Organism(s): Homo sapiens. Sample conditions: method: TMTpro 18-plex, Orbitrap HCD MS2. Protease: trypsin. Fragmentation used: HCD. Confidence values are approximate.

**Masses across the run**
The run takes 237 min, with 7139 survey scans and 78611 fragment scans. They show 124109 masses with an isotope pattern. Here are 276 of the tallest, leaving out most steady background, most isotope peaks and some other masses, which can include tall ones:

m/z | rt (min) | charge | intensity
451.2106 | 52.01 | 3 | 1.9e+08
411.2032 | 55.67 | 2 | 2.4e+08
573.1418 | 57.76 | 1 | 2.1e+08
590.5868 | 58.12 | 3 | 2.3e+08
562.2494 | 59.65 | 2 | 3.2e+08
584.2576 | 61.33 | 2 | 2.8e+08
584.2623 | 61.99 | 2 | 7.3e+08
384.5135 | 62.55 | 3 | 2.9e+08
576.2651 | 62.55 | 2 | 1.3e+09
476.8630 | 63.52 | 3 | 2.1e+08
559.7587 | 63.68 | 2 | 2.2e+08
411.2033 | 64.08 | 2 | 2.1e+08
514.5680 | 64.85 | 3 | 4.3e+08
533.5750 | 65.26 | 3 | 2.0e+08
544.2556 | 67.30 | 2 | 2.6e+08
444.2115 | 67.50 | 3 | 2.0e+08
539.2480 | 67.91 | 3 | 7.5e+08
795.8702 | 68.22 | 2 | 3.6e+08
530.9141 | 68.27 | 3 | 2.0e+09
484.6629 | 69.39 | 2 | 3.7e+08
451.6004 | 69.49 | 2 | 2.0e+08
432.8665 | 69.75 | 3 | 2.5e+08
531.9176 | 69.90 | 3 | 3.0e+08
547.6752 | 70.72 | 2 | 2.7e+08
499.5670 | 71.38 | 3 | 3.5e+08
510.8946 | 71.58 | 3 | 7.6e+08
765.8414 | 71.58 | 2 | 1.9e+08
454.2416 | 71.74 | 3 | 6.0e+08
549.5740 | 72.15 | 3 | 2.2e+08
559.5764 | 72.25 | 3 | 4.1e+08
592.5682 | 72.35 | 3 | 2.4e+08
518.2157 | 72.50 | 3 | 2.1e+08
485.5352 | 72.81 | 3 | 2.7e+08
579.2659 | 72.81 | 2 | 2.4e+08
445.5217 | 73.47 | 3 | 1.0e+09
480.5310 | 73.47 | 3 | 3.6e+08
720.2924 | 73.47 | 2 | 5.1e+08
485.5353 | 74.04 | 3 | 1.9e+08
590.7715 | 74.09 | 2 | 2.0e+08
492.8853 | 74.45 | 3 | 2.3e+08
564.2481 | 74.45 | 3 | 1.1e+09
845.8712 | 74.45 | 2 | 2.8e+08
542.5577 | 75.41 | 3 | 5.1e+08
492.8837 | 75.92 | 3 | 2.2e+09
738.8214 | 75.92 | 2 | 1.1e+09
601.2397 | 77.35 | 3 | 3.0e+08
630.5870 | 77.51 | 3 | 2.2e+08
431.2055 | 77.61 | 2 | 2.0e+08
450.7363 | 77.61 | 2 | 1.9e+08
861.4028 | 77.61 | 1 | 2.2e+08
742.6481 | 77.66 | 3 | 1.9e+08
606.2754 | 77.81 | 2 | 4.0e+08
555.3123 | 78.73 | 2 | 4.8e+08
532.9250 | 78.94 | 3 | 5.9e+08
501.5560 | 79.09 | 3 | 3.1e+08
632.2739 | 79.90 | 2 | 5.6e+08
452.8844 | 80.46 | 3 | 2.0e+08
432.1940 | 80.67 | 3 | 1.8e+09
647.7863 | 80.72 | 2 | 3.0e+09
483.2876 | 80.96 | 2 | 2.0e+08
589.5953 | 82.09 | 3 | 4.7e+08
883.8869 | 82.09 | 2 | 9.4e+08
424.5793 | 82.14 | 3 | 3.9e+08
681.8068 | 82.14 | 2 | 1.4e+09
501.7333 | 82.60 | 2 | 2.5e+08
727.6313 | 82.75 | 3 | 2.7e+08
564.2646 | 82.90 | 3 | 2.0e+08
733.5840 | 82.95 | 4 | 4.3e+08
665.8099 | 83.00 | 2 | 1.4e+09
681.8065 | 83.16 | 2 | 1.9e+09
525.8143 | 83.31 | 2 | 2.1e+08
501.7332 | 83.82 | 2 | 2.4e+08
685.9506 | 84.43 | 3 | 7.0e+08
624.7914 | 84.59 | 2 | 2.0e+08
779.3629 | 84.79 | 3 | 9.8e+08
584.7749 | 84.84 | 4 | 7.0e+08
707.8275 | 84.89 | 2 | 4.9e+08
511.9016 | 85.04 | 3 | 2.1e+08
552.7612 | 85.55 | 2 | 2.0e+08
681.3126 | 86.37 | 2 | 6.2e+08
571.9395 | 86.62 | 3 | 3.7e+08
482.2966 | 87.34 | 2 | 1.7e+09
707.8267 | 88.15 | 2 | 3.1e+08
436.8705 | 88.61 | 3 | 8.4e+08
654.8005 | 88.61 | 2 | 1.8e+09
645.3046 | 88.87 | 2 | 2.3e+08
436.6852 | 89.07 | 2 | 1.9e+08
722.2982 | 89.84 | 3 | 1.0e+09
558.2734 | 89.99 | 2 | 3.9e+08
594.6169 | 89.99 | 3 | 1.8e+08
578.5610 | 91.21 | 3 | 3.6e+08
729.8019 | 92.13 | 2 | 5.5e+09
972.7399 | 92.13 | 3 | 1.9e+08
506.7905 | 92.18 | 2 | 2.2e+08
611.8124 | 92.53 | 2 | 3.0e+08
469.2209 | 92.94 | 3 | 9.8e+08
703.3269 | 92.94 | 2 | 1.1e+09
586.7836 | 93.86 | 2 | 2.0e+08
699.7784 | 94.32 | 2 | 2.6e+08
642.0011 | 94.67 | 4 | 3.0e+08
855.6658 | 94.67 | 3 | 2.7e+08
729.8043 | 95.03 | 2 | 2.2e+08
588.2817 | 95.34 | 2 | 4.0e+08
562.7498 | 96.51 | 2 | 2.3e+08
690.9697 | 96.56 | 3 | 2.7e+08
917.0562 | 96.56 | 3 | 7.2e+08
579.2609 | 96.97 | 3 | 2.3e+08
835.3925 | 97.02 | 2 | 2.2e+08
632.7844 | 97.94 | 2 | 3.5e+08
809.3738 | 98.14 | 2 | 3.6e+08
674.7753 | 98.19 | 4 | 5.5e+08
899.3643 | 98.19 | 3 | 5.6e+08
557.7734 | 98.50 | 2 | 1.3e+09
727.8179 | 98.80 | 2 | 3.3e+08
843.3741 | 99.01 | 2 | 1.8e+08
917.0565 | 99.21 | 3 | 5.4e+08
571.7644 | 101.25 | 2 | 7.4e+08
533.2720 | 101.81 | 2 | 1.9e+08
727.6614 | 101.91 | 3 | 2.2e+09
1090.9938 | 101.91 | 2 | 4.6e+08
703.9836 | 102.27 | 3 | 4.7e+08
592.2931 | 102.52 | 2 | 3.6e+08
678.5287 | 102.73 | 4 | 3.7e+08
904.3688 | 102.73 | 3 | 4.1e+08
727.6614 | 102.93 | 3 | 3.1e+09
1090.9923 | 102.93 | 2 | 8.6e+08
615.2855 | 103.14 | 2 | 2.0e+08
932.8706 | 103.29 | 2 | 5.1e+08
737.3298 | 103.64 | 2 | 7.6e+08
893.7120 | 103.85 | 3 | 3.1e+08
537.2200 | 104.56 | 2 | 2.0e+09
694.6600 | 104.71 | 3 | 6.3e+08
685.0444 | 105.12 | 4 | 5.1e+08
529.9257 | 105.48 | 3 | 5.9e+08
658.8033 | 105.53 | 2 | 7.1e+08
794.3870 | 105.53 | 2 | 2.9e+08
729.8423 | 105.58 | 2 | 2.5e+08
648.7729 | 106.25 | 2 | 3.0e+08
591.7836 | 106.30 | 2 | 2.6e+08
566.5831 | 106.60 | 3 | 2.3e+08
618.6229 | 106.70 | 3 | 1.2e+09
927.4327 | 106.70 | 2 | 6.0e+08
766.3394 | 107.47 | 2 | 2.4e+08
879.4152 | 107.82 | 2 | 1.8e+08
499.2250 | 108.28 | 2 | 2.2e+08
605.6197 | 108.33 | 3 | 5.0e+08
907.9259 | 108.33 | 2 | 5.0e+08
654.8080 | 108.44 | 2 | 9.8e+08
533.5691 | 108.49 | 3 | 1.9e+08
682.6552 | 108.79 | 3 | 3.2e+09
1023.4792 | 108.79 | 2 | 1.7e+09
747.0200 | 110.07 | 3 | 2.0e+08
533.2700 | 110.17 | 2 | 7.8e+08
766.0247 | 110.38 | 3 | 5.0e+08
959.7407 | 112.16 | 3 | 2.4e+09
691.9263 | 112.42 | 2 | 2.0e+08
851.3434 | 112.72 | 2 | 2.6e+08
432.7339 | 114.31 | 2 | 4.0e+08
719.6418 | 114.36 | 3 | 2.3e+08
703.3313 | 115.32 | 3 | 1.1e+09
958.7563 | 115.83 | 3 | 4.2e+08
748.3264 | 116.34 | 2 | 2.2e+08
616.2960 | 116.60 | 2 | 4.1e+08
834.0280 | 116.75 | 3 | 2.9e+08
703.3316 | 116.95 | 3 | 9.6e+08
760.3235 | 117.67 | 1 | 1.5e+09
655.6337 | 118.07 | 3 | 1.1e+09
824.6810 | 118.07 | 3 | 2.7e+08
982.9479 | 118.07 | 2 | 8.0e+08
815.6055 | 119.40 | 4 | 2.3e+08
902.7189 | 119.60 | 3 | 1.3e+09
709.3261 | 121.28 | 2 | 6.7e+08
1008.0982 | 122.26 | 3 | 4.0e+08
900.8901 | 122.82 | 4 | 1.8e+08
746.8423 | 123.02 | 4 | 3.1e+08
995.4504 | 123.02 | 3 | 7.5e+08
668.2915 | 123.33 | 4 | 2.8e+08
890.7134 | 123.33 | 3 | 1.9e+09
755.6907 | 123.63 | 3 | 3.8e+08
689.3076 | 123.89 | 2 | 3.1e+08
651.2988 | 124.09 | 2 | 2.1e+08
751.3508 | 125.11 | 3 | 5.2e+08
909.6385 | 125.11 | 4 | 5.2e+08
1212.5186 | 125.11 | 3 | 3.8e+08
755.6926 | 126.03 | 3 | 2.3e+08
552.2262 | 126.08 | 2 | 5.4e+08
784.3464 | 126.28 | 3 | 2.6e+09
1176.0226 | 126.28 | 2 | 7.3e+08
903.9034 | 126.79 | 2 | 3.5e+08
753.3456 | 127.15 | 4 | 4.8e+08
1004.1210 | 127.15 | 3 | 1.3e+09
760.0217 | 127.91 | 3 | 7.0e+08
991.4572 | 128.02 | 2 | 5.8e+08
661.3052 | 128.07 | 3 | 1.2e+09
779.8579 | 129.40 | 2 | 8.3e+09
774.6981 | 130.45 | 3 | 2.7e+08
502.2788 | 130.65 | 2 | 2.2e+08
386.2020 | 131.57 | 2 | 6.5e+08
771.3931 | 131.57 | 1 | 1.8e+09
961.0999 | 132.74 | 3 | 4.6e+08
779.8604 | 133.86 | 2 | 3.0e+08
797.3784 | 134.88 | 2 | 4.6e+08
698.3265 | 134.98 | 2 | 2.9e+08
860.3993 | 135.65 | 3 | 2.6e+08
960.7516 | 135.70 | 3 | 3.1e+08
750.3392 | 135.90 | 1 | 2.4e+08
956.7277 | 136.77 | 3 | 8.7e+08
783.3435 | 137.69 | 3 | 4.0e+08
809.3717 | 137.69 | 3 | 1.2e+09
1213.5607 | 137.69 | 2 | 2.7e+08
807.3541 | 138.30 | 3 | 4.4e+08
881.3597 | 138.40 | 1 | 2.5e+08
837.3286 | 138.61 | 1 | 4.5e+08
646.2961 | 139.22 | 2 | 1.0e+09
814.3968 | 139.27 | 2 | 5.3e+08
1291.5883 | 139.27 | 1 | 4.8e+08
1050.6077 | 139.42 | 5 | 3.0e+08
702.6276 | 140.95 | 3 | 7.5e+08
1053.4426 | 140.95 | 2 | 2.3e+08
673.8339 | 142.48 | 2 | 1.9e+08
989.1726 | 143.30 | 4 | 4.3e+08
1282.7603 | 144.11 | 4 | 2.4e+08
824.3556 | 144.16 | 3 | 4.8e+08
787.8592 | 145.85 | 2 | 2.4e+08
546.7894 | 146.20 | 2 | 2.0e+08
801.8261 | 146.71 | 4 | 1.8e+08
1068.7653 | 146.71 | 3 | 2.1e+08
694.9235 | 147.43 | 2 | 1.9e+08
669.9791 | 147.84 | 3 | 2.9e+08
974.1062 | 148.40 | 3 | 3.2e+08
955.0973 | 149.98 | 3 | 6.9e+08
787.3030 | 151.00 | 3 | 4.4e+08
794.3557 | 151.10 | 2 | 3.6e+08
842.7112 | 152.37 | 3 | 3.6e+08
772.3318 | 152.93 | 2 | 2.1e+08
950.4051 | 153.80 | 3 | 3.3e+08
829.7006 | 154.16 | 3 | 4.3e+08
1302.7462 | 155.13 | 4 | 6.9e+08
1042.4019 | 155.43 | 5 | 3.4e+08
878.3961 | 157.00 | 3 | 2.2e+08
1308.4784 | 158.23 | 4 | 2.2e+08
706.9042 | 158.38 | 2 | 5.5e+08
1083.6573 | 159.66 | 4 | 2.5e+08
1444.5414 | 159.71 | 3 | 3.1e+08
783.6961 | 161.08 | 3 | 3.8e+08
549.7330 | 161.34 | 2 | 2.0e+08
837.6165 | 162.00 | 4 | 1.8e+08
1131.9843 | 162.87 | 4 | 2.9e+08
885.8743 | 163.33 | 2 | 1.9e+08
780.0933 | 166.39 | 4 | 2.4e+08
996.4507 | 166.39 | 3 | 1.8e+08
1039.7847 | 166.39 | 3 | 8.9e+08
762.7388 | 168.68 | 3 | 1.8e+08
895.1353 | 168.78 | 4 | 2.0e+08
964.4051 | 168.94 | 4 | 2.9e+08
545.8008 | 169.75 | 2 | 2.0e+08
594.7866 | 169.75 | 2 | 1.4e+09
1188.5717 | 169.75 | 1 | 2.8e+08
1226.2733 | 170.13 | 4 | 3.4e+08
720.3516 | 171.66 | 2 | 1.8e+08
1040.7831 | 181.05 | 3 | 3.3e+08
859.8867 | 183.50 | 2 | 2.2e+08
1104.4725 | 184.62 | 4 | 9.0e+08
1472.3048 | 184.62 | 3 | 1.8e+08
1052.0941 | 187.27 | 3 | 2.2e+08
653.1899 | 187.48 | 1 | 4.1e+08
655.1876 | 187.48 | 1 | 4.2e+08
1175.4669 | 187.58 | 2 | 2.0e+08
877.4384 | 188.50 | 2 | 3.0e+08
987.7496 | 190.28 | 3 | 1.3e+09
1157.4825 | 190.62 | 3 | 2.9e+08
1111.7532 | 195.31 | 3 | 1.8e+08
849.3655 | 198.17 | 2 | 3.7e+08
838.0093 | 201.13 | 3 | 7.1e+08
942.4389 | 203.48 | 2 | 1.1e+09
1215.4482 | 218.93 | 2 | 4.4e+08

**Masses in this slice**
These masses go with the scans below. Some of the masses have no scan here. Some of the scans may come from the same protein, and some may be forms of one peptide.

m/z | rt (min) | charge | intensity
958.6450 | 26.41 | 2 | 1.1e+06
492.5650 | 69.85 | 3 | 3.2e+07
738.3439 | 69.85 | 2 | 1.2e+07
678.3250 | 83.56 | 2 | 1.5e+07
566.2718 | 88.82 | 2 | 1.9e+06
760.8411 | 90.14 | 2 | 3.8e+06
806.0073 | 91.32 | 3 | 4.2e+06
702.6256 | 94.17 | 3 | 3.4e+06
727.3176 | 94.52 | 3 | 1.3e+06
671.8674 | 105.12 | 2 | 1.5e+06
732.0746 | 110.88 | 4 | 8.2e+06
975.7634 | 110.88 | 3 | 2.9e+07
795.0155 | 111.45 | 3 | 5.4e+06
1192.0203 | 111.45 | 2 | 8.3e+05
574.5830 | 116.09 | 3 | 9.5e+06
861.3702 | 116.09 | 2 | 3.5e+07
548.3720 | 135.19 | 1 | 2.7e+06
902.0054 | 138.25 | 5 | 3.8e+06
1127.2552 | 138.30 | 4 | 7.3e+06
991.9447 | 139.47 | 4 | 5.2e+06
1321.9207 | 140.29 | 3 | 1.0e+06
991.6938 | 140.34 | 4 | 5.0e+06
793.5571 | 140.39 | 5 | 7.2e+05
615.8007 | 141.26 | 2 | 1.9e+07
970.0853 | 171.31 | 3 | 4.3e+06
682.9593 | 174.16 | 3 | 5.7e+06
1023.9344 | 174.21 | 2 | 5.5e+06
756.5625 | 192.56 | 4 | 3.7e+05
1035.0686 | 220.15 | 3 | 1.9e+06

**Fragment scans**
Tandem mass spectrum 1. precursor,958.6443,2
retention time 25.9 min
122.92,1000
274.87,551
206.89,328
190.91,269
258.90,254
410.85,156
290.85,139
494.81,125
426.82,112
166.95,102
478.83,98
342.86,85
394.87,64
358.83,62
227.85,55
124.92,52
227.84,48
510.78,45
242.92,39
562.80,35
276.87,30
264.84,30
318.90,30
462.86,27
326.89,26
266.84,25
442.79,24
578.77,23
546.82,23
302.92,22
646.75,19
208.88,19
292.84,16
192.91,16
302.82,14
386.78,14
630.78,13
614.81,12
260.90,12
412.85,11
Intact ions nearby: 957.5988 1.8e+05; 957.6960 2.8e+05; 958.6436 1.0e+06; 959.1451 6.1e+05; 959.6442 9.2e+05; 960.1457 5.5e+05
Sequences that fit: not identified

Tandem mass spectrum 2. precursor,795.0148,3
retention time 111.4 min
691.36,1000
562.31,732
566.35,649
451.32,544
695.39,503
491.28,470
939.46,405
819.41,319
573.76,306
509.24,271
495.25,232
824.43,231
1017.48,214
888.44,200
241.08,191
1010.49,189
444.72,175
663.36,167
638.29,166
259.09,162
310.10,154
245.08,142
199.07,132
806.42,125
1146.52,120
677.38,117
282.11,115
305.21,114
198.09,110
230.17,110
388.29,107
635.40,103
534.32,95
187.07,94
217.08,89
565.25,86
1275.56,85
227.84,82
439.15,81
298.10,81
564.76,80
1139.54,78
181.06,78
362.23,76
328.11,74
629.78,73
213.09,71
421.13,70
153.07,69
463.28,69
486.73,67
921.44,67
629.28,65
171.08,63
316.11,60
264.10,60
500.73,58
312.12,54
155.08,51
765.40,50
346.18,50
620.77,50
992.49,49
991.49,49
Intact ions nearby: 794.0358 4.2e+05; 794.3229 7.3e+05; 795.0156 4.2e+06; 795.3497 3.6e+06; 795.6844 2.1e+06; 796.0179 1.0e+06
Sequences that fit: {"(tmtpro)-GEAEQS(ph)EEEADEEDK(tmtpro)": 0.99}
Matched peaks: 451.32 -> y1, 566.35 -> y2, 695.39 -> y3, 824.43 -> y4, 939.46 -> y5, 1010.49 -> y6, 1139.54 -> y7, 362.23 -> b1, 491.28 -> b2, 562.31 -> b3, 691.36 -> b4, 819.41 -> b5, 677.38 -> y3-H2O, 806.42 -> y4-H2O, 921.44 -> y5-H2O, 992.49 -> y6-H2O, 888.44 -> b6-H3PO4, 1017.48 -> b7-H3PO4, 1146.52 -> b8-H3PO4, 1275.56 -> b9-H3PO4, 463.28 -> a2, 534.32 -> a3, 663.36 -> a4, 187.07 -> int(AD), 217.08 -> int(DE-CO), 241.08 -> int(EE-H2O), 245.08 -> int(DE), 259.09 -> int(EE), 298.10 -> int(EAD-H2O), 316.11 -> int(EAD), 305.21 -> cleaved tag

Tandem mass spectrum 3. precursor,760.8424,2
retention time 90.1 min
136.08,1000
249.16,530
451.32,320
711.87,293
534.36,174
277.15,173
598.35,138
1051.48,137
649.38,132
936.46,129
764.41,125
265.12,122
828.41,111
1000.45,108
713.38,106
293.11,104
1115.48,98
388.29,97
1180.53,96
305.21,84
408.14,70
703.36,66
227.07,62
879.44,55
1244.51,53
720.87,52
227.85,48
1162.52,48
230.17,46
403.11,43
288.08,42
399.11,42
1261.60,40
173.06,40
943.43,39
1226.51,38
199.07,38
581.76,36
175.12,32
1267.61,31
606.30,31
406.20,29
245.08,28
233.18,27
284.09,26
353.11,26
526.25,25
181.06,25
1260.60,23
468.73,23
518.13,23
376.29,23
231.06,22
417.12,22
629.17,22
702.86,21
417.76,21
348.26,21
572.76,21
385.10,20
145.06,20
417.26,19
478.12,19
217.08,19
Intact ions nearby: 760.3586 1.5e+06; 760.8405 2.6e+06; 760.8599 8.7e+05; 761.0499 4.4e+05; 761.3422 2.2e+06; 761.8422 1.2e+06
Sequences that fit: {"IYEDGDDDM(ox)K(tmtpro)": 0.99}
Matched peaks: 451.32 -> y1, 598.35 -> y2, 713.38 -> y3, 828.41 -> y4, 943.43 -> y5, 1000.45 -> y6, 1115.48 -> y7, 1244.51 -> y8, 277.15 -> b2, 406.20 -> b3, 534.36 -> y2-CH4SO, 649.38 -> y3-CH4SO, 764.41 -> y4-CH4SO, 879.44 -> y5-CH4SO, 936.46 -> y6-CH4SO, 1051.48 -> y7-CH4SO, 1180.53 -> y8-CH4SO, 1226.51 -> y8-H2O, 249.16 -> a2, 145.06 -> int(DG-CO), 173.06 -> int(DG), 217.08 -> int(ED-CO), 227.07 -> int(ED-H2O), 231.06 -> int(DD), 245.08 -> int(ED), 265.12 -> int(YE-CO), 288.08 -> int(DGD), 293.11 -> int(YE), 403.11 -> int(DGDD), 408.14 -> int(YED), 417.12 -> int(EDGD), 136.08 -> Imm-Y, 305.21 -> cleaved tag

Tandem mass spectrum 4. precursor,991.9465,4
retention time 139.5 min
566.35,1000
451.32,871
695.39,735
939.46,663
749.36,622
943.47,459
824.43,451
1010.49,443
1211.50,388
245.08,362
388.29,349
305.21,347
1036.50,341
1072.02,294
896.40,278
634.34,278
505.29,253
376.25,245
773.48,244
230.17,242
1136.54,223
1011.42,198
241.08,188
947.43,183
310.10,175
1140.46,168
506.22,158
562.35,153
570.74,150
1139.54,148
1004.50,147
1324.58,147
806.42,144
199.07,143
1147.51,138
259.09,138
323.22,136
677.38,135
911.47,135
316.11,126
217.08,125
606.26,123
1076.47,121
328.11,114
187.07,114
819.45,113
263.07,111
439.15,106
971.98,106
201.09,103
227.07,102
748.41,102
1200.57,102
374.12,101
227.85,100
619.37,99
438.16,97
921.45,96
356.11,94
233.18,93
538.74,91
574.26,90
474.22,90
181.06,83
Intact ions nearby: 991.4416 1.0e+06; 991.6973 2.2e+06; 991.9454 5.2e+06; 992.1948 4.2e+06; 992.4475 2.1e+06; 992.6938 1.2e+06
Sequences that fit: {"(tmtpro)-AEEDM(ox)DEAIEK(tmtpro)GEAEQS(ph)EEEADEEDK(tmtpro) with an M+1 precursor": 0.99}
Matched peaks: 451.32 -> y1, 566.35 -> y2, 695.39 -> y3, 824.43 -> y4, 939.46 -> y5, 1010.49 -> y6, 1139.54 -> y7, 376.25 -> b1, 505.29 -> b2, 634.34 -> b3, 749.36 -> b4, 896.40 -> b5, 1011.42 -> b6, 1140.46 -> b7, 1211.50 -> b8, 1324.58 -> b9, 943.47 -> b11++, 971.98 -> b12++, 1036.50 -> b13++, 1072.02 -> b14++, 1136.54 -> b15++, 1200.57 -> b16++, 677.38 -> y3-H2O, 806.42 -> y4-H2O, 921.45 -> y5-H2O, 947.43 -> b6-CH4SO, 1076.47 -> b7-CH4SO, 1147.51 -> b8-CH4SO, 187.07 -> int(GE), 201.09 -> int(EA), 217.08 -> int(ED-CO), 227.07 -> int(ED-H2O), 241.08 -> int(EE-H2O), 245.08 -> int(ED), 259.09 -> int(EE), 263.07 -> int(DM(ox)), 316.11 -> int(DEA), 356.11 -> int(EED-H2O), 374.12 -> int(EED), 562.35 -> int(EK(tmtpro)), 619.37 -> int(EK(tmtpro)G), 748.41 -> int(EK(tmtpro)GE), 305.21 -> cleaved tag

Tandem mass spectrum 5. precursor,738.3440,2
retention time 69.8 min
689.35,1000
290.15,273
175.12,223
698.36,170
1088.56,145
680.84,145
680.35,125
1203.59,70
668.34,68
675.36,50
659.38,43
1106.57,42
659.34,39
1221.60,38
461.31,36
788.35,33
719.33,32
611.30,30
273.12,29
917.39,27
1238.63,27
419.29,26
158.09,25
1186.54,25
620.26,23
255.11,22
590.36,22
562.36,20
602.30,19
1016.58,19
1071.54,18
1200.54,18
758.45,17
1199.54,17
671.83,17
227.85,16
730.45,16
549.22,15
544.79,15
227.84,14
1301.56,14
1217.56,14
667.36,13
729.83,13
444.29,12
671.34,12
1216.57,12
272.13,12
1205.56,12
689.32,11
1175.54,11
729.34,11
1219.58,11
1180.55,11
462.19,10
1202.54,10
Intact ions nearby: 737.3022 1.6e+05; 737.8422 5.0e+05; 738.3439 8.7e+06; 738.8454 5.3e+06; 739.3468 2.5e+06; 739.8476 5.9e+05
Sequences that fit: {"(tmtpro)-RES(ph)VASGDDR": 0.99}
Matched peaks: 175.12 -> y1, 290.15 -> y2, 462.19 -> y4, 549.22 -> y5, 620.26 -> y6, 719.33 -> y7, 461.31 -> b1, 590.36 -> b2, 1186.54 -> b8, 1301.56 -> b9, 158.09 -> y1-NH3, 272.13 -> y2-H2O, 273.12 -> y2-NH3, 788.35 -> y8-H3PO4, 917.39 -> y9-H3PO4, 659.38 -> b3-H3PO4, 758.45 -> b4-H3PO4, 1088.56 -> b8-H3PO4, 544.79 -> b8-H3PO4++, 1203.59 -> b9-H3PO4, 602.30 -> b9-H3PO4++, 562.36 -> a2, 689.35 -> prec-H3PO4++, 729.34 -> prec-H2O++, 729.83 -> prec-NH3++

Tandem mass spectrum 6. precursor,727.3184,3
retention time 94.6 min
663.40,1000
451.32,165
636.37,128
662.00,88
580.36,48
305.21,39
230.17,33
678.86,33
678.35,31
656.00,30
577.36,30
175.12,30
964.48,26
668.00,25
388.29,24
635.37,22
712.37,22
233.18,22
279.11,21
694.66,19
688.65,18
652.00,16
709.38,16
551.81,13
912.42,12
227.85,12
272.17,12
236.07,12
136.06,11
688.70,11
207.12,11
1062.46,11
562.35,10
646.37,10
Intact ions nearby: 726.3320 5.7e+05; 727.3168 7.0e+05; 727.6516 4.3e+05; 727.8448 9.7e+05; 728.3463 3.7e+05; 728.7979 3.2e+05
Sequences that fit: {"(tmtpro)-EGS(ph)S(ph)SSEGRGDTDK(tmtpro)": 0.15, "(tmtpro)-EGS(ph)SSSEGRGDT(ph)DK(tmtpro)": 0.05, "(tmtpro)-EGSSS(ph)SEGRGDT(ph)DK(tmtpro)": 0.05, "(tmtpro)-EGSSSS(ph)EGRGDT(ph)DK(tmtpro)": 0.05}
The doubt is over which residue is modified.
Matched peaks for the leading candidate: 451.32 -> y1, 678.35 -> y10++, 694.66 -> prec-H3PO4+++, 305.21 -> cleaved tag

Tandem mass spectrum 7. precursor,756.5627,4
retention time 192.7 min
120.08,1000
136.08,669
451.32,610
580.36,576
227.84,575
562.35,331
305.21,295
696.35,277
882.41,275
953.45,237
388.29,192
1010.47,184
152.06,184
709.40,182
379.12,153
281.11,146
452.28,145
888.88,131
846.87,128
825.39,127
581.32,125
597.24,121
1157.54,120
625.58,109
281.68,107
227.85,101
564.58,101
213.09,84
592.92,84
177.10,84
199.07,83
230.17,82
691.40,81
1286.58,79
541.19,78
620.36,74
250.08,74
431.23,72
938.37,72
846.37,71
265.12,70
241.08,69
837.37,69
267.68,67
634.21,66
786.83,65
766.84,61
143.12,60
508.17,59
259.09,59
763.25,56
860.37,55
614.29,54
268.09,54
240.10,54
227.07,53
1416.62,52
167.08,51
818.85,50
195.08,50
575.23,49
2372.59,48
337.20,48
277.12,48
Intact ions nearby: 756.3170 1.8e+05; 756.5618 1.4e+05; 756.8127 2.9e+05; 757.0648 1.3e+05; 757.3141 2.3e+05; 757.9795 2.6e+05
Sequences that fit: {"(tmtpro)-FEDEGAGFEES(ph)SETGDY(ph)EEK(tmtpro)": 0.20, "(tmtpro)-FEDEGAGFEESS(ph)ETGDY(ph)EEK(tmtpro)": 0.20, "(tmtpro)-FEDEGAGFEES(ph)S(ph)ETGDYEEK(tmtpro)": 0.20, "(tmtpro)-FEDEGAGFEESSET(ph)GDY(ph)EEK(tmtpro)": 0.10}
The doubt is over which residue is modified.
Matched peaks for the leading candidate: 451.32 -> y1, 580.36 -> y2, 709.40 -> y3, 452.28 -> b1, 581.32 -> b2, 696.35 -> b3, 825.39 -> b4, 882.41 -> b5, 953.45 -> b6, 1010.47 -> b7, 1157.54 -> b8, 1286.58 -> b9, 562.35 -> y2-H2O, 281.68 -> y2-H2O++, 691.40 -> y3-H2O, 241.08 -> int(EE-H2O), 259.09 -> int(EE), 277.12 -> int(FE), 120.08 -> Imm-F, 136.08 -> Imm-Y, 305.21 -> cleaved tag

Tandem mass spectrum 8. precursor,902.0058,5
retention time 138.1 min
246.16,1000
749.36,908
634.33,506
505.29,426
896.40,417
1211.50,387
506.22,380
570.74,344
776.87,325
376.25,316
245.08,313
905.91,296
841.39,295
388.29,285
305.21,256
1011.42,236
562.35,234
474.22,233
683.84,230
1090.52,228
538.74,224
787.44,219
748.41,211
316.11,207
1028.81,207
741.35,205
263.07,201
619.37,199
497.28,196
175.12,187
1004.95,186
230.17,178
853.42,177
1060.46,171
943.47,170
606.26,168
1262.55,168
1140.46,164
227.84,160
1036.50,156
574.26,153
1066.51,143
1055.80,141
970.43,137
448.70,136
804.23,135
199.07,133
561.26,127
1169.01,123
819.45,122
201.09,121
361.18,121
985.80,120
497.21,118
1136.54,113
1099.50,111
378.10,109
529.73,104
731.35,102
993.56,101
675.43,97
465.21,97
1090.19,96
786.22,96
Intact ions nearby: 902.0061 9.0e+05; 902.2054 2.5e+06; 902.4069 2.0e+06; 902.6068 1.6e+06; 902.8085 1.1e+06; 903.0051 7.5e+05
Sequences that fit: {"(tmtpro)-AEEDM(ox)DEAIEK(tmtpro)GEAEQS(ph)EEEADEEDK(tmtpro)AEDAR": 0.99}
Matched peaks: 175.12 -> y1, 246.16 -> y2, 361.18 -> y3, 561.26 -> y5, 993.56 -> y6, 497.28 -> y6++, 683.84 -> y9++, 741.35 -> y10++, 776.87 -> y11++, 841.39 -> y12++, 905.91 -> y13++, 970.43 -> y14++, 376.25 -> b1, 505.29 -> b2, 634.33 -> b3, 749.36 -> b4, 896.40 -> b5, 1011.42 -> b6, 1140.46 -> b7, 1211.50 -> b8, 943.47 -> b11++, 1036.50 -> b13++, 1136.54 -> b15++, 1004.95 -> y15-H3PO4++, 1169.01 -> y18-H3PO4++, 731.35 -> b4-H2O, 201.09 -> int(EA), 245.08 -> int(ED), 263.07 -> int(DM(ox)), 316.11 -> int(DEA), 378.10 -> int(DM(ox)D), 562.35 -> int(EK(tmtpro)), 619.37 -> int(EK(tmtpro)G), 675.43 -> int(IEK(tmtpro)), 748.41 -> int(EK(tmtpro)GE), 305.21 -> cleaved tag

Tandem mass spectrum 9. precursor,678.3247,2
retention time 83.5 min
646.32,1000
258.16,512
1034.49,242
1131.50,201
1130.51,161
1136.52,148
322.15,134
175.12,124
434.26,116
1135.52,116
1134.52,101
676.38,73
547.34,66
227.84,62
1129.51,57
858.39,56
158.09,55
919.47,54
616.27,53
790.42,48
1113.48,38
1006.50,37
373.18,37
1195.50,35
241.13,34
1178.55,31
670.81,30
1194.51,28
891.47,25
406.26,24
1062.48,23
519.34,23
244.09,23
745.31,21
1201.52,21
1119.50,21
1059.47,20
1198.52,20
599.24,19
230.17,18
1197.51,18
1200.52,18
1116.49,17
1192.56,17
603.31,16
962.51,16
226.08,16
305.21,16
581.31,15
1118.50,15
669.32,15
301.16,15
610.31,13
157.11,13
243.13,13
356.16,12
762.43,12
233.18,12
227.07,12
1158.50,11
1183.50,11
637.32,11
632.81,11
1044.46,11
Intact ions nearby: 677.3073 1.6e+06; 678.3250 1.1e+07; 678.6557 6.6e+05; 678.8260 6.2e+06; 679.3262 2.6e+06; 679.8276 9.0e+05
Sequences that fit: {"(tmtpro)-EIENEDM(ox)R": 0.99}
Matched peaks: 175.12 -> y1, 322.15 -> y2, 434.26 -> b1, 547.34 -> b2, 676.38 -> b3, 790.42 -> b4, 919.47 -> b5, 1034.49 -> b6, 157.11 -> y1-H2O, 158.09 -> y1-NH3, 258.16 -> y2-CH4SO, 373.18 -> y3-CH4SO, 616.27 -> y5-CH4SO, 745.31 -> y6-CH4SO, 858.39 -> y7-CH4SO, 406.26 -> a1, 519.34 -> a2, 762.43 -> a4, 891.47 -> a5, 1006.50 -> a6, 646.32 -> prec-CH4SO++, 669.32 -> prec-H2O++, 305.21 -> cleaved tag

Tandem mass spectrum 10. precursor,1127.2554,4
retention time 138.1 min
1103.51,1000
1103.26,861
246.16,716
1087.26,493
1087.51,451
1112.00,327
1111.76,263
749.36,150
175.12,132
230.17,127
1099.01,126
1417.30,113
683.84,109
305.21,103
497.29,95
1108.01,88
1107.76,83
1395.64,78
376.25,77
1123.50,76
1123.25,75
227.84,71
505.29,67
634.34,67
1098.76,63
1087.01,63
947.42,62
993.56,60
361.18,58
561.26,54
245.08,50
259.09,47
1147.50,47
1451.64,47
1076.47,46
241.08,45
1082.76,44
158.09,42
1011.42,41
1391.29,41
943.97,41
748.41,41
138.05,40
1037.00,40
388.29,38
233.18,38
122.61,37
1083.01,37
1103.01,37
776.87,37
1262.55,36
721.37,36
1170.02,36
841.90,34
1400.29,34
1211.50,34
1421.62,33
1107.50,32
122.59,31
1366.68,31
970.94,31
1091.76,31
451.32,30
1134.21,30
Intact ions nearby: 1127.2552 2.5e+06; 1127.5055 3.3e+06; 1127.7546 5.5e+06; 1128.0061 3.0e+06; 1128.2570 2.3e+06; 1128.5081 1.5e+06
The same neutral mass as scan 8, in a different charge state and at about the same time. The peaks in common include that scan's y1, y2, y3, y5, y6, y6++, y9++ and y11++.
Sequences that fit: {"(tmtpro)-AEEDM(ox)DEAIEK(tmtpro)GEAEQS(ph)EEEADEEDK(tmtpro)AEDAR": 0.90}
Matched peaks: 175.12 -> y1, 246.16 -> y2, 361.18 -> y3, 561.26 -> y5, 993.56 -> y6, 497.29 -> y6++, 1366.68 -> y9, 683.84 -> y9++, 776.87 -> y11++, 376.25 -> b1, 505.29 -> b2, 634.34 -> b3, 749.36 -> b4, 1011.42 -> b6, 1211.50 -> b8, 158.09 -> y1-NH3, 947.42 -> b6-CH4SO, 1076.47 -> b7-CH4SO, 1147.50 -> b8-CH4SO, 721.37 -> a4, 748.41 -> int(EK(tmtpro)GE), 305.21 -> cleaved tag

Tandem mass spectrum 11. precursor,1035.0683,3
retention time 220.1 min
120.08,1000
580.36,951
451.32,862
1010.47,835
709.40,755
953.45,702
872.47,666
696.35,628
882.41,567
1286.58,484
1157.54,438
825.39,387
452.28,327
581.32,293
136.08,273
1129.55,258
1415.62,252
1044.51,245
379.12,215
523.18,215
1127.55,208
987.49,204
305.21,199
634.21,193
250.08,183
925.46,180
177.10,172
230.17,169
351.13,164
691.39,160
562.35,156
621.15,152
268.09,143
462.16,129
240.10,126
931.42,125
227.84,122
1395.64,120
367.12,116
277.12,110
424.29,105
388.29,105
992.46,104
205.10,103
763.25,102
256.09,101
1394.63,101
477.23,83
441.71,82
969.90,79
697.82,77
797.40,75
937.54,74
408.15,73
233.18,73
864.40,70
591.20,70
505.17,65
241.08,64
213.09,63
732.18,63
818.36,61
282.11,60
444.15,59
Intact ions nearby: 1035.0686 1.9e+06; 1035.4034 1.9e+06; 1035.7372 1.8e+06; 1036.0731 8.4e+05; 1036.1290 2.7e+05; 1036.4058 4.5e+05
Sequences that fit: {"(tmtpro)-FEDEGAGFEES(ph)S(ph)ET(ph)GDYEEK(tmtpro)": 0.95}
Matched peaks: 451.32 -> y1, 580.36 -> y2, 709.40 -> y3, 872.47 -> y4, 987.49 -> y5, 1044.51 -> y6, 452.28 -> b1, 581.32 -> b2, 696.35 -> b3, 825.39 -> b4, 882.41 -> b5, 953.45 -> b6, 1010.47 -> b7, 1157.54 -> b8, 1286.58 -> b9, 1415.62 -> b10, 562.35 -> y2-H2O, 691.39 -> y3-H2O, 1127.55 -> y7-H3PO4, 864.40 -> b5-H2O, 992.46 -> b7-H2O, 424.29 -> a1, 797.40 -> a4, 925.46 -> a6, 1129.55 -> a8, 177.10 -> int(GF-CO), 205.10 -> int(GF), 277.12 -> int(FE), 120.08 -> Imm-F, 136.08 -> Imm-Y, 305.21 -> cleaved tag

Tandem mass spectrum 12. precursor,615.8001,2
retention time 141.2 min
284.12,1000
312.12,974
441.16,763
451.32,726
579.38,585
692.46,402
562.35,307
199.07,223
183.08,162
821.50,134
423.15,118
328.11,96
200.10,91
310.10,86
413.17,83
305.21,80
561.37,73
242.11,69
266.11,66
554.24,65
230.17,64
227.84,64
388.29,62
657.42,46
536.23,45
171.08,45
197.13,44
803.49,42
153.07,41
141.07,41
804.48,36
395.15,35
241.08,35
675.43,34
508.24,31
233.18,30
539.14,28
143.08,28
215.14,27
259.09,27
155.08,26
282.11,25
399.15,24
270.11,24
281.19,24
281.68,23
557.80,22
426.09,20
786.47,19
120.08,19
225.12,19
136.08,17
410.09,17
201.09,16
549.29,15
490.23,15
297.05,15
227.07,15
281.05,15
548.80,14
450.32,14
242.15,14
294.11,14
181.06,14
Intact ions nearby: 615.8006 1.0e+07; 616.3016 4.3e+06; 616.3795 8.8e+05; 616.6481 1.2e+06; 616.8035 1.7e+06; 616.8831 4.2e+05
Sequences that fit: {"(ac)-AS(ph)EELQK(tmtpro)": 0.99}
Matched peaks: 451.32 -> y1, 579.38 -> y2, 692.46 -> y3, 821.50 -> y4, 281.05 -> b2, 410.09 -> b3, 539.14 -> b4, 561.37 -> y2-H2O, 562.35 -> y2-NH3, 675.43 -> y3-NH3, 803.49 -> y4-H2O, 804.48 -> y4-NH3, 183.08 -> b2-H3PO4, 312.12 -> b3-H3PO4, 441.16 -> b4-H3PO4, 554.24 -> b5-H3PO4, 241.08 -> int(EE-H2O), 242.15 -> int(LQ), 259.09 -> int(EE), 297.05 -> int(S(ph)E), 426.09 -> int(S(ph)EE), 305.21 -> cleaved tag

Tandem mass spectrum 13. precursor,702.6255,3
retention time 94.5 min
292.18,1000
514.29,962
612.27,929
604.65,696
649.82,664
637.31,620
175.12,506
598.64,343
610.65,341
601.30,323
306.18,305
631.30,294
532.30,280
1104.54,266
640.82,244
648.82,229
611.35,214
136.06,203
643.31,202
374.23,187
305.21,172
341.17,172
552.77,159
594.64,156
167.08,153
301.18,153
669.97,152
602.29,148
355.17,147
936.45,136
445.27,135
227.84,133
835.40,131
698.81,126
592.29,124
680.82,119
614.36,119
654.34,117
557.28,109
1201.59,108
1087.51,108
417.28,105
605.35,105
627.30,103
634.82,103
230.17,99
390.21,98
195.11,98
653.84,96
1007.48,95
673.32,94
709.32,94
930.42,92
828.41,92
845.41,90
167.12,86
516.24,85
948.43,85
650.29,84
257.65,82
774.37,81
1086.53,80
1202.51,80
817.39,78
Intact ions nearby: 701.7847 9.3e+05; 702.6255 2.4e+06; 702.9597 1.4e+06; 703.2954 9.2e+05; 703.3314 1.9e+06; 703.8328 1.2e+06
Sequences that fit: {"(tmtpro)-S(ph)AS(ph)PPPATSSSS(ph)SSRR": 0.20, "(tmtpro)-S(ph)AS(ph)PPPATSSSSS(ph)SRR": 0.15, "(tmtpro)-S(ph)AS(ph)PPPATSSS(ph)SSSRR": 0.15, "(tmtpro)-S(ph)AS(ph)PPPATSS(ph)SSSSRR": 0.15}
The doubt is over which residue is modified.
Matched peaks for the leading candidate: 175.12 -> y1, 1202.51 -> y11, 650.29 -> y12++, 698.81 -> y13++, 835.40 -> y8-H3PO4, 936.45 -> y9-H3PO4, 1007.48 -> y10-H3PO4, 1104.54 -> y11-H3PO4, 552.77 -> y11-H3PO4++, 1201.59 -> y12-H3PO4, 601.30 -> y12-H3PO4++, 649.82 -> y13-H3PO4++, 445.27 -> b2-H3PO4, 612.27 -> b3-H3PO4, 709.32 -> b4-H3PO4, 669.97 -> prec-H3PO4+++, 305.21 -> cleaved tag

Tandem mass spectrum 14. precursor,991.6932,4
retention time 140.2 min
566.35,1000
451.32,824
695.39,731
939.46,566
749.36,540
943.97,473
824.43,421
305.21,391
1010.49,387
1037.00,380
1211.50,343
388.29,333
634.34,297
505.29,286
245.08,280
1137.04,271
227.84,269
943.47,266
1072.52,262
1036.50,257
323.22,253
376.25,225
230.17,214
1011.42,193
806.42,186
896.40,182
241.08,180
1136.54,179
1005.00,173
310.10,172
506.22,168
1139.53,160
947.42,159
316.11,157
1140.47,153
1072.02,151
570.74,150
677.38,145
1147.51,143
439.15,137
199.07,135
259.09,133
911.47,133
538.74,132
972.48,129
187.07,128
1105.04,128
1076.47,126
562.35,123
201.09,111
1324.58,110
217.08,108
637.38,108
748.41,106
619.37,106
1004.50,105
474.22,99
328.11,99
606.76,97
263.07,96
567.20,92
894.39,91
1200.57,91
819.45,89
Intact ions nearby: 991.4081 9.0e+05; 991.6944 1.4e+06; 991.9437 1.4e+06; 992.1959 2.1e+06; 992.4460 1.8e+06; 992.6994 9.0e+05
Compared with scan 10, this peptide measures about 542.25 Da lighter. The peaks in common include scan 10's b1, b2, b3, b4, b6 and b8. Moved by the same mass: scan 10's y6 to 451.32 (y1 here), y9 to 824.43 (y4 here).
Sequences that fit: {"(tmtpro)-AEEDM(ox)DEAIEK(tmtpro)GEAEQS(ph)EEEADEEDK(tmtpro)": 0.99}
Matched peaks: 451.32 -> y1, 566.35 -> y2, 695.39 -> y3, 824.43 -> y4, 939.46 -> y5, 1010.49 -> y6, 1139.53 -> y7, 376.25 -> b1, 505.29 -> b2, 634.34 -> b3, 749.36 -> b4, 896.40 -> b5, 1011.42 -> b6, 1140.47 -> b7, 1211.50 -> b8, 1324.58 -> b9, 943.47 -> b11++, 1036.50 -> b13++, 1072.02 -> b14++, 1136.54 -> b15++, 1200.57 -> b16++, 677.38 -> y3-H2O, 806.42 -> y4-H2O, 947.42 -> b6-CH4SO, 1076.47 -> b7-CH4SO, 1147.51 -> b8-CH4SO, 187.07 -> int(GE), 201.09 -> int(EA), 217.08 -> int(ED-CO), 241.08 -> int(EE-H2O), 245.08 -> int(ED), 259.09 -> int(EE), 263.07 -> int(DM(ox)), 316.11 -> int(DEA), 562.35 -> int(EK(tmtpro)), 619.37 -> int(EK(tmtpro)G), 748.41 -> int(EK(tmtpro)GE), 305.21 -> cleaved tag, 943.97 -> b11++ 13C, 1037.00 -> b13++ 13C, 1072.52 -> b14++ 13C, 1137.04 -> b15++ 13C

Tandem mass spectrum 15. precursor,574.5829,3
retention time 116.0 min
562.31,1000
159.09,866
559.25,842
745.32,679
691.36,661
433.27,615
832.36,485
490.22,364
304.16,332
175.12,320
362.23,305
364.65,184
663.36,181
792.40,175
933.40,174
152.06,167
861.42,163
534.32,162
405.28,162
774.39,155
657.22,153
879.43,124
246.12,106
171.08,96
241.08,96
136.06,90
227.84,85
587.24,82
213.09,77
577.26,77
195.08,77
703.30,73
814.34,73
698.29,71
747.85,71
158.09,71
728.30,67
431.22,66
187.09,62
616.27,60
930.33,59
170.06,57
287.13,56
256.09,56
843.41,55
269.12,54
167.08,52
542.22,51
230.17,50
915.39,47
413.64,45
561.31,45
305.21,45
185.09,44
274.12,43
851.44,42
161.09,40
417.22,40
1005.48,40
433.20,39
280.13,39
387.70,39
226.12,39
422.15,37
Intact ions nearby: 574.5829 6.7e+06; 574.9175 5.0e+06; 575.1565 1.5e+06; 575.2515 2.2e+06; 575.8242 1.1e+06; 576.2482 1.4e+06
Sequences that fit: {"(tmtpro)-GAEETSWS(ph)GEER": 0.99}
Matched peaks: 175.12 -> y1, 304.16 -> y2, 433.20 -> y3, 490.22 -> y4, 657.22 -> y5, 422.15 -> y6++, 930.33 -> y7, 362.23 -> b1, 433.27 -> b2, 562.31 -> b3, 691.36 -> b4, 792.40 -> b5, 879.43 -> b6, 158.09 -> y1-NH3, 287.13 -> y2-NH3, 559.25 -> y5-H3PO4, 280.13 -> y5-H3PO4++, 745.32 -> y6-H3PO4, 413.64 -> y6-NH3++, 832.36 -> y7-H3PO4, 933.40 -> y8-H3PO4, 774.39 -> b5-H2O, 861.42 -> b6-H2O, 405.28 -> a2, 534.32 -> a3, 663.36 -> a4, 851.44 -> a6, 246.12 -> int(SW-CO), 274.12 -> int(SW), 159.09 -> Imm-W, 305.21 -> cleaved tag

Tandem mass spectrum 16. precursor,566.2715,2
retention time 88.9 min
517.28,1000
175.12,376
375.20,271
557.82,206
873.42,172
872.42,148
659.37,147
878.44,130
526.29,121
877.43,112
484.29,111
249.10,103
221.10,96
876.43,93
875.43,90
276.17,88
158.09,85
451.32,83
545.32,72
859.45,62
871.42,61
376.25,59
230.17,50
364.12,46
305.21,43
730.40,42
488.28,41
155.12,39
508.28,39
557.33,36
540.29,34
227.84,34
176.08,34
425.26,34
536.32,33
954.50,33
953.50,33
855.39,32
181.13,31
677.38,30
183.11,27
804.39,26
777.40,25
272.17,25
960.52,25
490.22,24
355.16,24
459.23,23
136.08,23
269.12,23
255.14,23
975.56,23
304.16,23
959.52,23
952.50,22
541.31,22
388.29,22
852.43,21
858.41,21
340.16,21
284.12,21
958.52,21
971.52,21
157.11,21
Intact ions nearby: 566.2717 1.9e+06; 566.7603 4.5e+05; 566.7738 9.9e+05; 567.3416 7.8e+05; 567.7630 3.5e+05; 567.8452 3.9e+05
Sequences that fit: {"(tmtpro)-AVS(ph)DAER": 0.85}
Matched peaks: 175.12 -> y1, 304.16 -> y2, 375.20 -> y3, 490.22 -> y4, 376.25 -> b1, 157.11 -> y1-H2O, 158.09 -> y1-NH3, 659.37 -> b4-H3PO4, 730.40 -> b5-H3PO4, 859.45 -> b6-H3PO4, 517.28 -> prec-H3PO4++, 305.21 -> cleaved tag

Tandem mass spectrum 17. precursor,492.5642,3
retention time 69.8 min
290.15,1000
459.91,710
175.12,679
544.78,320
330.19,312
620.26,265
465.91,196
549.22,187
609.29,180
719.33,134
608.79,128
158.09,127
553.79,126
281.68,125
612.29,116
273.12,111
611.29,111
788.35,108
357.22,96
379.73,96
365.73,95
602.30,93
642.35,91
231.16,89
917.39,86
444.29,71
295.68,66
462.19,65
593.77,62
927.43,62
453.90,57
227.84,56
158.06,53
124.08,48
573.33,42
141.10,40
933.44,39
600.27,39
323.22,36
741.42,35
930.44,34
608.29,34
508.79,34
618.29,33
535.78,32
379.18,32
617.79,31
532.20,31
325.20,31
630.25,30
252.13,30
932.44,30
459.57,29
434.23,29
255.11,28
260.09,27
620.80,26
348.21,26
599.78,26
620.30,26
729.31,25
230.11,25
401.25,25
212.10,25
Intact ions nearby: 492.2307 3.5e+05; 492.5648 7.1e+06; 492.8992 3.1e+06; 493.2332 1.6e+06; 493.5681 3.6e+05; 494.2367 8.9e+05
The same neutral mass as scan 5, in a different charge state and at about the same time. Recurring here: that scan's y1, y2, y4, y5, y6 and y7.
Sequences that fit: {"(tmtpro)-RES(ph)VASGDDR": 0.99}
Matched peaks: 175.12 -> y1, 290.15 -> y2, 462.19 -> y4, 549.22 -> y5, 620.26 -> y6, 719.33 -> y7, 231.16 -> b1++, 295.68 -> b2++, 379.18 -> b3++, 593.77 -> b8++, 158.09 -> y1-NH3, 273.12 -> y2-NH3, 532.20 -> y5-NH3, 788.35 -> y8-H3PO4, 917.39 -> y9-H3PO4, 573.33 -> b2-NH3, 330.19 -> b3-H3PO4++, 379.73 -> b4-H3PO4++, 544.78 -> b8-H3PO4++, 602.30 -> b9-H3PO4++, 459.91 -> prec-H3PO4+++, 260.09 -> int(SGD)

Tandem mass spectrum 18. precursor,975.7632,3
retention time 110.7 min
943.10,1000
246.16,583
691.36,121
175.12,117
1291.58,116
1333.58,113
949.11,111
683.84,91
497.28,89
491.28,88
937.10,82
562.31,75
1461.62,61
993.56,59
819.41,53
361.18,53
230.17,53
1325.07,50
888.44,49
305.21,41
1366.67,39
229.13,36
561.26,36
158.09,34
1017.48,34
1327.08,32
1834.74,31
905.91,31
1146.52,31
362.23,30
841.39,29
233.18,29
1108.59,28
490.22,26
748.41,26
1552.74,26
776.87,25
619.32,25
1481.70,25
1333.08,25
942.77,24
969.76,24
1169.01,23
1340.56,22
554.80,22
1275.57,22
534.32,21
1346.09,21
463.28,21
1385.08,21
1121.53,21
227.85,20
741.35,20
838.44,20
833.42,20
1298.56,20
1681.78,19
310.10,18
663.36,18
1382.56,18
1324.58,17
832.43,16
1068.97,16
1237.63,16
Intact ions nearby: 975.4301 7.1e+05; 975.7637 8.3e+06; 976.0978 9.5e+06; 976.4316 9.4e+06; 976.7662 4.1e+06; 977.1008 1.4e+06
Relative to scan 2, the neutral mass is about 542.25 Da heavier. The peaks in common include that scan's b1, b2, b3, b4 and b5. Shifted by that mass: that scan's y1 to 993.56 (y6 here), y2 to 1108.59 (y7 here), y3 to 1237.63 (y8 here), y4 to 1366.67 (y9 here), y5 to 1481.70 (y10 here).
Sequences that fit: {"(tmtpro)-GEAEQS(ph)EEEADEEDK(tmtpro)AEDAR": 0.99}
Matched peaks: 175.12 -> y1, 246.16 -> y2, 361.18 -> y3, 490.22 -> y4, 561.26 -> y5, 993.56 -> y6, 497.28 -> y6++, 1108.59 -> y7, 554.80 -> y7++, 1237.63 -> y8, 619.32 -> y8++, 1366.67 -> y9, 683.84 -> y9++, 1481.70 -> y10, 741.35 -> y10++, 1552.74 -> y11, 776.87 -> y11++, 1681.78 -> y12, 841.39 -> y12++, 905.91 -> y13++, 362.23 -> b1, 491.28 -> b2, 562.31 -> b3, 691.36 -> b4, 819.41 -> b5, 1340.56 -> b18++, 158.09 -> y1-NH3, 229.13 -> y2-NH3, 1068.97 -> y16-H3PO4++, 1169.01 -> y18-H3PO4++, 888.44 -> b6-H3PO4, 1017.48 -> b7-H3PO4, 1146.52 -> b8-H3PO4, 1275.57 -> b9-H3PO4, 1461.62 -> b11-H3PO4, 1834.74 -> b14-H3PO4, 1291.58 -> b18-H3PO4++, 463.28 -> a2, 534.32 -> a3, 663.36 -> a4, 943.10 -> prec-H3PO4+++, 969.76 -> prec-H2O+++, 748.41 -> int(EDK(tmtpro)A), 305.21 -> cleaved tag

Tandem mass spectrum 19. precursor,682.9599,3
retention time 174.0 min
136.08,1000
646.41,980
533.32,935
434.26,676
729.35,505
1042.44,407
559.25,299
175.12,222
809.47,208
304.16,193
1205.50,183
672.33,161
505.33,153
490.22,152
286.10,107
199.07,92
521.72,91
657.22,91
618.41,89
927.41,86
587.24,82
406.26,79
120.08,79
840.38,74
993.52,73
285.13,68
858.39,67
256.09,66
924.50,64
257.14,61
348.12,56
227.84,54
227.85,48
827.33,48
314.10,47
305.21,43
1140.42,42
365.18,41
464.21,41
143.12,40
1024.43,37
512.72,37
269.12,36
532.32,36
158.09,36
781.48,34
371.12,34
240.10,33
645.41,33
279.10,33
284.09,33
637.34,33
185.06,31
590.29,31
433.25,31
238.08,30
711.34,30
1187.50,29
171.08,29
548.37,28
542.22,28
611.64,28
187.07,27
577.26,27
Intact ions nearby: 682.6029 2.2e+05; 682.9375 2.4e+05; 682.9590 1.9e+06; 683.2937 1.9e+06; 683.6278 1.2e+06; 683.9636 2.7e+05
Sequences that fit: {"(tmtpro)-EVLYDS(ph)EGLS(ph)GEER": 0.99}
Matched peaks: 175.12 -> y1, 304.16 -> y2, 490.22 -> y4, 657.22 -> y5, 827.33 -> y7, 434.26 -> b1, 533.32 -> b2, 646.41 -> b3, 809.47 -> b4, 924.50 -> b5, 158.09 -> y1-NH3, 559.25 -> y5-H3PO4, 672.33 -> y6-H3PO4, 729.35 -> y7-H3PO4, 365.18 -> y7-H3PO4++, 858.39 -> y8-H3PO4, 1140.42 -> y10-H3PO4, 993.52 -> b6-H3PO4, 406.26 -> a1, 505.33 -> a2, 618.41 -> a3, 781.48 -> a4, 187.07 -> int(EG), 279.10 -> int(YD), 136.08 -> Imm-Y, 305.21 -> cleaved tag

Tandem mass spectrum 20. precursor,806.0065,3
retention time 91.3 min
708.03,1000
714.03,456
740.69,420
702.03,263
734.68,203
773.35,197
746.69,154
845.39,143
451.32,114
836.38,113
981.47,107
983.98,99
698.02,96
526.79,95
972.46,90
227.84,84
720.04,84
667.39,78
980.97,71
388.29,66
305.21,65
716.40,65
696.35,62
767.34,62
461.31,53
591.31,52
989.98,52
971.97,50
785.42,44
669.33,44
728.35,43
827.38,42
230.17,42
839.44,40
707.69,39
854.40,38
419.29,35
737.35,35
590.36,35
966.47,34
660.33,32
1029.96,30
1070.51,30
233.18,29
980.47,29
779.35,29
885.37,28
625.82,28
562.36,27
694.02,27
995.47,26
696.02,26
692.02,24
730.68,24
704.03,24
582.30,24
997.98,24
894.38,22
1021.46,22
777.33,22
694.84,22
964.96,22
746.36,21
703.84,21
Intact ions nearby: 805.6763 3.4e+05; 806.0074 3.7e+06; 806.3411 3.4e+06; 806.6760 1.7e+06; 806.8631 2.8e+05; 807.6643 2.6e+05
Sequences that fit: {"(tmtpro)-REGS(ph)S(ph)SS(ph)EGRGDTDK(tmtpro)": 0.65, "(tmtpro)-REGS(ph)S(ph)S(ph)SEGRGDTDK(tmtpro)": 0.15, "(tmtpro)-REGS(ph)SS(ph)S(ph)EGRGDTDK(tmtpro)": 0.10}
The doubt is over which residue is modified.
Matched peaks for the leading candidate: 451.32 -> y1, 667.39 -> y3, 839.44 -> y5, 526.79 -> y7++, 591.31 -> y8++, 461.31 -> b1, 590.36 -> b2, 582.30 -> y8-H2O++, 625.82 -> y9-H3PO4++, 669.33 -> y10-H3PO4++, 716.40 -> b4-H3PO4, 562.36 -> a2, 773.35 -> prec-H3PO4+++, 305.21 -> cleaved tag

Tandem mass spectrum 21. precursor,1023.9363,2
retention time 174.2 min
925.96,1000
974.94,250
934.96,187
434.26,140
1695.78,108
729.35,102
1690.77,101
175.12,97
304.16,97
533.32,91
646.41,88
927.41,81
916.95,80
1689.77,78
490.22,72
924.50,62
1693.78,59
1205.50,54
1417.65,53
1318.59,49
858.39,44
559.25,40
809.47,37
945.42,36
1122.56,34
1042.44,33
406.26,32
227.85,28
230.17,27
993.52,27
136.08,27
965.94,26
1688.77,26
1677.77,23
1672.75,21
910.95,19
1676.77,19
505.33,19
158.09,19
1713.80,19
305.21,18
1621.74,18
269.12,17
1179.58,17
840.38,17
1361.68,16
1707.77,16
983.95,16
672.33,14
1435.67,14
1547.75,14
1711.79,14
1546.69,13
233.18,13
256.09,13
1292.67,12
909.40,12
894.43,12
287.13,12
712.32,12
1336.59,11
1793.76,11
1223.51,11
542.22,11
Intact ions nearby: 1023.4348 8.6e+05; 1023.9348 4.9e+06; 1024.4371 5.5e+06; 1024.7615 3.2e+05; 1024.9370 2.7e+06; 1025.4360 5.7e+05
The same neutral mass as scan 19, at another charge and at about the same time. Recurring here: scan 19's b1, b2, b3, b4, b5, y1, y2 and y4.
Sequences that fit: {"(tmtpro)-EVLYDS(ph)EGLS(ph)GEER": 0.99}
Matched peaks: 175.12 -> y1, 304.16 -> y2, 490.22 -> y4, 434.26 -> b1, 533.32 -> b2, 646.41 -> b3, 809.47 -> b4, 924.50 -> b5, 158.09 -> y1-NH3, 287.13 -> y2-NH3, 559.25 -> y5-H3PO4, 672.33 -> y6-H3PO4, 729.35 -> y7-H3PO4, 858.39 -> y8-H3PO4, 993.52 -> b6-H3PO4, 1122.56 -> b7-H3PO4, 1179.58 -> b8-H3PO4, 1292.67 -> b9-H3PO4, 406.26 -> a1, 505.33 -> a2, 974.94 -> prec-H3PO4++, 136.08 -> Imm-Y, 305.21 -> cleaved tag

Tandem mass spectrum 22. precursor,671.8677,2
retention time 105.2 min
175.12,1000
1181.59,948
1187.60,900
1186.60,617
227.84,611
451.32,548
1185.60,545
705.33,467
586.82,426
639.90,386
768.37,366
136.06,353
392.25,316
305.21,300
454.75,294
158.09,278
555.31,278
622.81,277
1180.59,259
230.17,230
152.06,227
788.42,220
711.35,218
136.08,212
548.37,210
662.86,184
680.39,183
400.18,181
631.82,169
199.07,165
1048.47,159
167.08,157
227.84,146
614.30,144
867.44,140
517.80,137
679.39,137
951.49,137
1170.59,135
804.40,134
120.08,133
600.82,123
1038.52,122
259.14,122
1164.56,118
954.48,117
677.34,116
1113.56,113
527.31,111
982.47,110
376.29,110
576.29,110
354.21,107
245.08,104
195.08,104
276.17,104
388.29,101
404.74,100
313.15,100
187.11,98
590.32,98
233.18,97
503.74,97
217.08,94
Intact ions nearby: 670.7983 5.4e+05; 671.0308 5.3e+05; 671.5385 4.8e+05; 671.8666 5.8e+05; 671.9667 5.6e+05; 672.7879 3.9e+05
Sequences that fit: {"(tmtpro)-SYPTNSLTR": 0.99}
Matched peaks: 175.12 -> y1, 276.17 -> y2, 590.32 -> y5, 788.42 -> y7, 951.49 -> y8, 392.25 -> b1, 555.31 -> b2, 954.48 -> b6, 158.09 -> y1-NH3, 259.14 -> y2-NH3, 527.31 -> a2, 662.86 -> prec-H2O++, 313.15 -> int(PTN), 400.18 -> int(PTNS), 136.08 -> Imm-Y, 305.21 -> cleaved tag

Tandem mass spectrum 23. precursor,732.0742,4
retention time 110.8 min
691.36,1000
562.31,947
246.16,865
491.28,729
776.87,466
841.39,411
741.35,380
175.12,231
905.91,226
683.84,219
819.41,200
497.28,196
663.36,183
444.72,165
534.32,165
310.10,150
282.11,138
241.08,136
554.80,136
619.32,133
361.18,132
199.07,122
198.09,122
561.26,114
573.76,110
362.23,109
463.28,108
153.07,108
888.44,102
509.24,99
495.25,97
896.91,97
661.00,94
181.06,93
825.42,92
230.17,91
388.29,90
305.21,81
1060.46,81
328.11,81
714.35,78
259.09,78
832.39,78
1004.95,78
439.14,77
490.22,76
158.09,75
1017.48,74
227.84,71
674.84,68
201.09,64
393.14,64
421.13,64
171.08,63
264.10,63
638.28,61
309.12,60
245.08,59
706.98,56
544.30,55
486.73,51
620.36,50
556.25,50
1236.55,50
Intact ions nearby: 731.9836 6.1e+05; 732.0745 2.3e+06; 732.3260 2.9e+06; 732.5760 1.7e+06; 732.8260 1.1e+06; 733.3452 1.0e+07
Same neutral mass as scan 18, in a different charge state and at about the same time. The peaks in common include scan 18's y6++, y7++, y8++, y9++, y10++, y11++, y12++ and y13++.
Sequences that fit: {"(tmtpro)-GEAEQS(ph)EEEADEEDK(tmtpro)AEDAR": 0.99}
Matched peaks: 175.12 -> y1, 246.16 -> y2, 361.18 -> y3, 490.22 -> y4, 561.26 -> y5, 497.28 -> y6++, 554.80 -> y7++, 619.32 -> y8++, 683.84 -> y9++, 741.35 -> y10++, 776.87 -> y11++, 841.39 -> y12++, 905.91 -> y13++, 362.23 -> b1, 491.28 -> b2, 562.31 -> b3, 691.36 -> b4, 819.41 -> b5, 158.09 -> y1-NH3, 674.84 -> y9-H2O++, 832.39 -> y12-H2O++, 896.91 -> y13-H2O++, 1004.95 -> y15-H3PO4++, 544.30 -> b3-H2O, 888.44 -> b6-H3PO4, 1017.48 -> b7-H3PO4, 463.28 -> a2, 534.32 -> a3, 663.36 -> a4, 201.09 -> int(EA), 241.08 -> int(EE-H2O), 245.08 -> int(DE), 259.09 -> int(EE), 305.21 -> cleaved tag

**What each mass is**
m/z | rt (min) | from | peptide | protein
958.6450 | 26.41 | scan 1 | no label | -
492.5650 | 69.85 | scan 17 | (tmtpro)-RES(ph)VASGDDR | MAP1B
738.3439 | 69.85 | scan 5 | (tmtpro)-RES(ph)VASGDDR | MAP1B
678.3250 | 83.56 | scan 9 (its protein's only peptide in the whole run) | (tmtpro)-EIENEDM(ox)R | DIAPH1 (rests on one peptide)
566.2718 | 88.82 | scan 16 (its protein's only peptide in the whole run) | (tmtpro)-AVS(ph)DAER | CBFA2T3 (rests on one peptide)
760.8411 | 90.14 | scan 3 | IYEDGDDDM(ox)K(tmtpro) | CACYBP
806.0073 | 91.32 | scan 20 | (tmtpro)-REGS(ph)S(ph)SS(ph)EGRGDTDK(tmtpro) (site uncertain) | SCAF1
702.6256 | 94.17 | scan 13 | (tmtpro)-S(ph)AS(ph)PPPATSSSS(ph)SSRR (only a guess) | SCAF1, if the peptide is right
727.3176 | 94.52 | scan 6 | (tmtpro)-EGS(ph)S(ph)SSEGRGDTDK(tmtpro) (only a guess) | SCAF1, if the peptide is right
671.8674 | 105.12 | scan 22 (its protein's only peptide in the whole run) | (tmtpro)-SYPTNSLTR | SEMA6A (rests on one peptide)
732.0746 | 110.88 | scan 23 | (tmtpro)-GEAEQS(ph)EEEADEEDK(tmtpro)AEDAR | MAP1B
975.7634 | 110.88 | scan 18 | (tmtpro)-GEAEQS(ph)EEEADEEDK(tmtpro)AEDAR | MAP1B
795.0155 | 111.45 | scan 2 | (tmtpro)-GEAEQS(ph)EEEADEEDK(tmtpro) | MAP1B
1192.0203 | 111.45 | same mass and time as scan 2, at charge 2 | (tmtpro)-GEAEQS(ph)EEEADEEDK(tmtpro) | MAP1B
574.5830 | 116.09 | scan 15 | (tmtpro)-GAEETSWS(ph)GEER | SCAF1
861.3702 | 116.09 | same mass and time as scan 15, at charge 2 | (tmtpro)-GAEETSWS(ph)GEER | SCAF1
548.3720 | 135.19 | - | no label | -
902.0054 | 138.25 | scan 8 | (tmtpro)-AEEDM(ox)DEAIEK(tmtpro)GEAEQS(ph)EEEADEEDK(tmtpro)AEDAR | MAP1B
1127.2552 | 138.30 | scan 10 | (tmtpro)-AEEDM(ox)DEAIEK(tmtpro)GEAEQS(ph)EEEADEEDK(tmtpro)AEDAR | MAP1B
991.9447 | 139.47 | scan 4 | (tmtpro)-AEEDM(ox)DEAIEK(tmtpro)GEAEQS(ph)EEEADEEDK(tmtpro) with an M+1 precursor | MAP1B
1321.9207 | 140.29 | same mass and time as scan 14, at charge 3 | (tmtpro)-AEEDM(ox)DEAIEK(tmtpro)GEAEQS(ph)EEEADEEDK(tmtpro) | MAP1B
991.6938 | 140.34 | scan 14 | (tmtpro)-AEEDM(ox)DEAIEK(tmtpro)GEAEQS(ph)EEEADEEDK(tmtpro) | MAP1B
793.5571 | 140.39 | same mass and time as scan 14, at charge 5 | (tmtpro)-AEEDM(ox)DEAIEK(tmtpro)GEAEQS(ph)EEEADEEDK(tmtpro) | MAP1B
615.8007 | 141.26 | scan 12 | (ac)-AS(ph)EELQK(tmtpro) | CACYBP
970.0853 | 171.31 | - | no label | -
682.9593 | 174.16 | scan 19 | (tmtpro)-EVLYDS(ph)EGLS(ph)GEER | SCAF1
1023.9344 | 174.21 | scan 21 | (tmtpro)-EVLYDS(ph)EGLS(ph)GEER | SCAF1
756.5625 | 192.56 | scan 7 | (tmtpro)-FEDEGAGFEES(ph)SETGDY(ph)EEK(tmtpro) (only a guess) | MAP1B, if the peptide is right
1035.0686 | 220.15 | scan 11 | (tmtpro)-FEDEGAGFEES(ph)S(ph)ET(ph)GDYEEK(tmtpro) | MAP1B

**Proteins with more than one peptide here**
- Scans 2, 4, 5, 8, 10, 11, 14, 17, 18 and 23: 6 peptides of Microtubule-associated protein 1B (MAP1B, P46821). These scans cover residues 926-945 and 990-1030 of its 2468 residues. Scan 7 may belong here too.
- Scans 3 and 12: 2 peptides of Calcyclin-binding protein (CACYBP, Q9HB71). These scans cover residues 2-8 and 198-207 of its 228 residues.
- Scans 15, 19, 20 and 21: 3 peptides of Splicing factor, arginine/serine-rich 19 (SCAF1, Q9H7N4). These scans cover residues 729-742, 958-969 and 1192-1206 of its 1312 residues. Scans 6 and 13 may belong here too.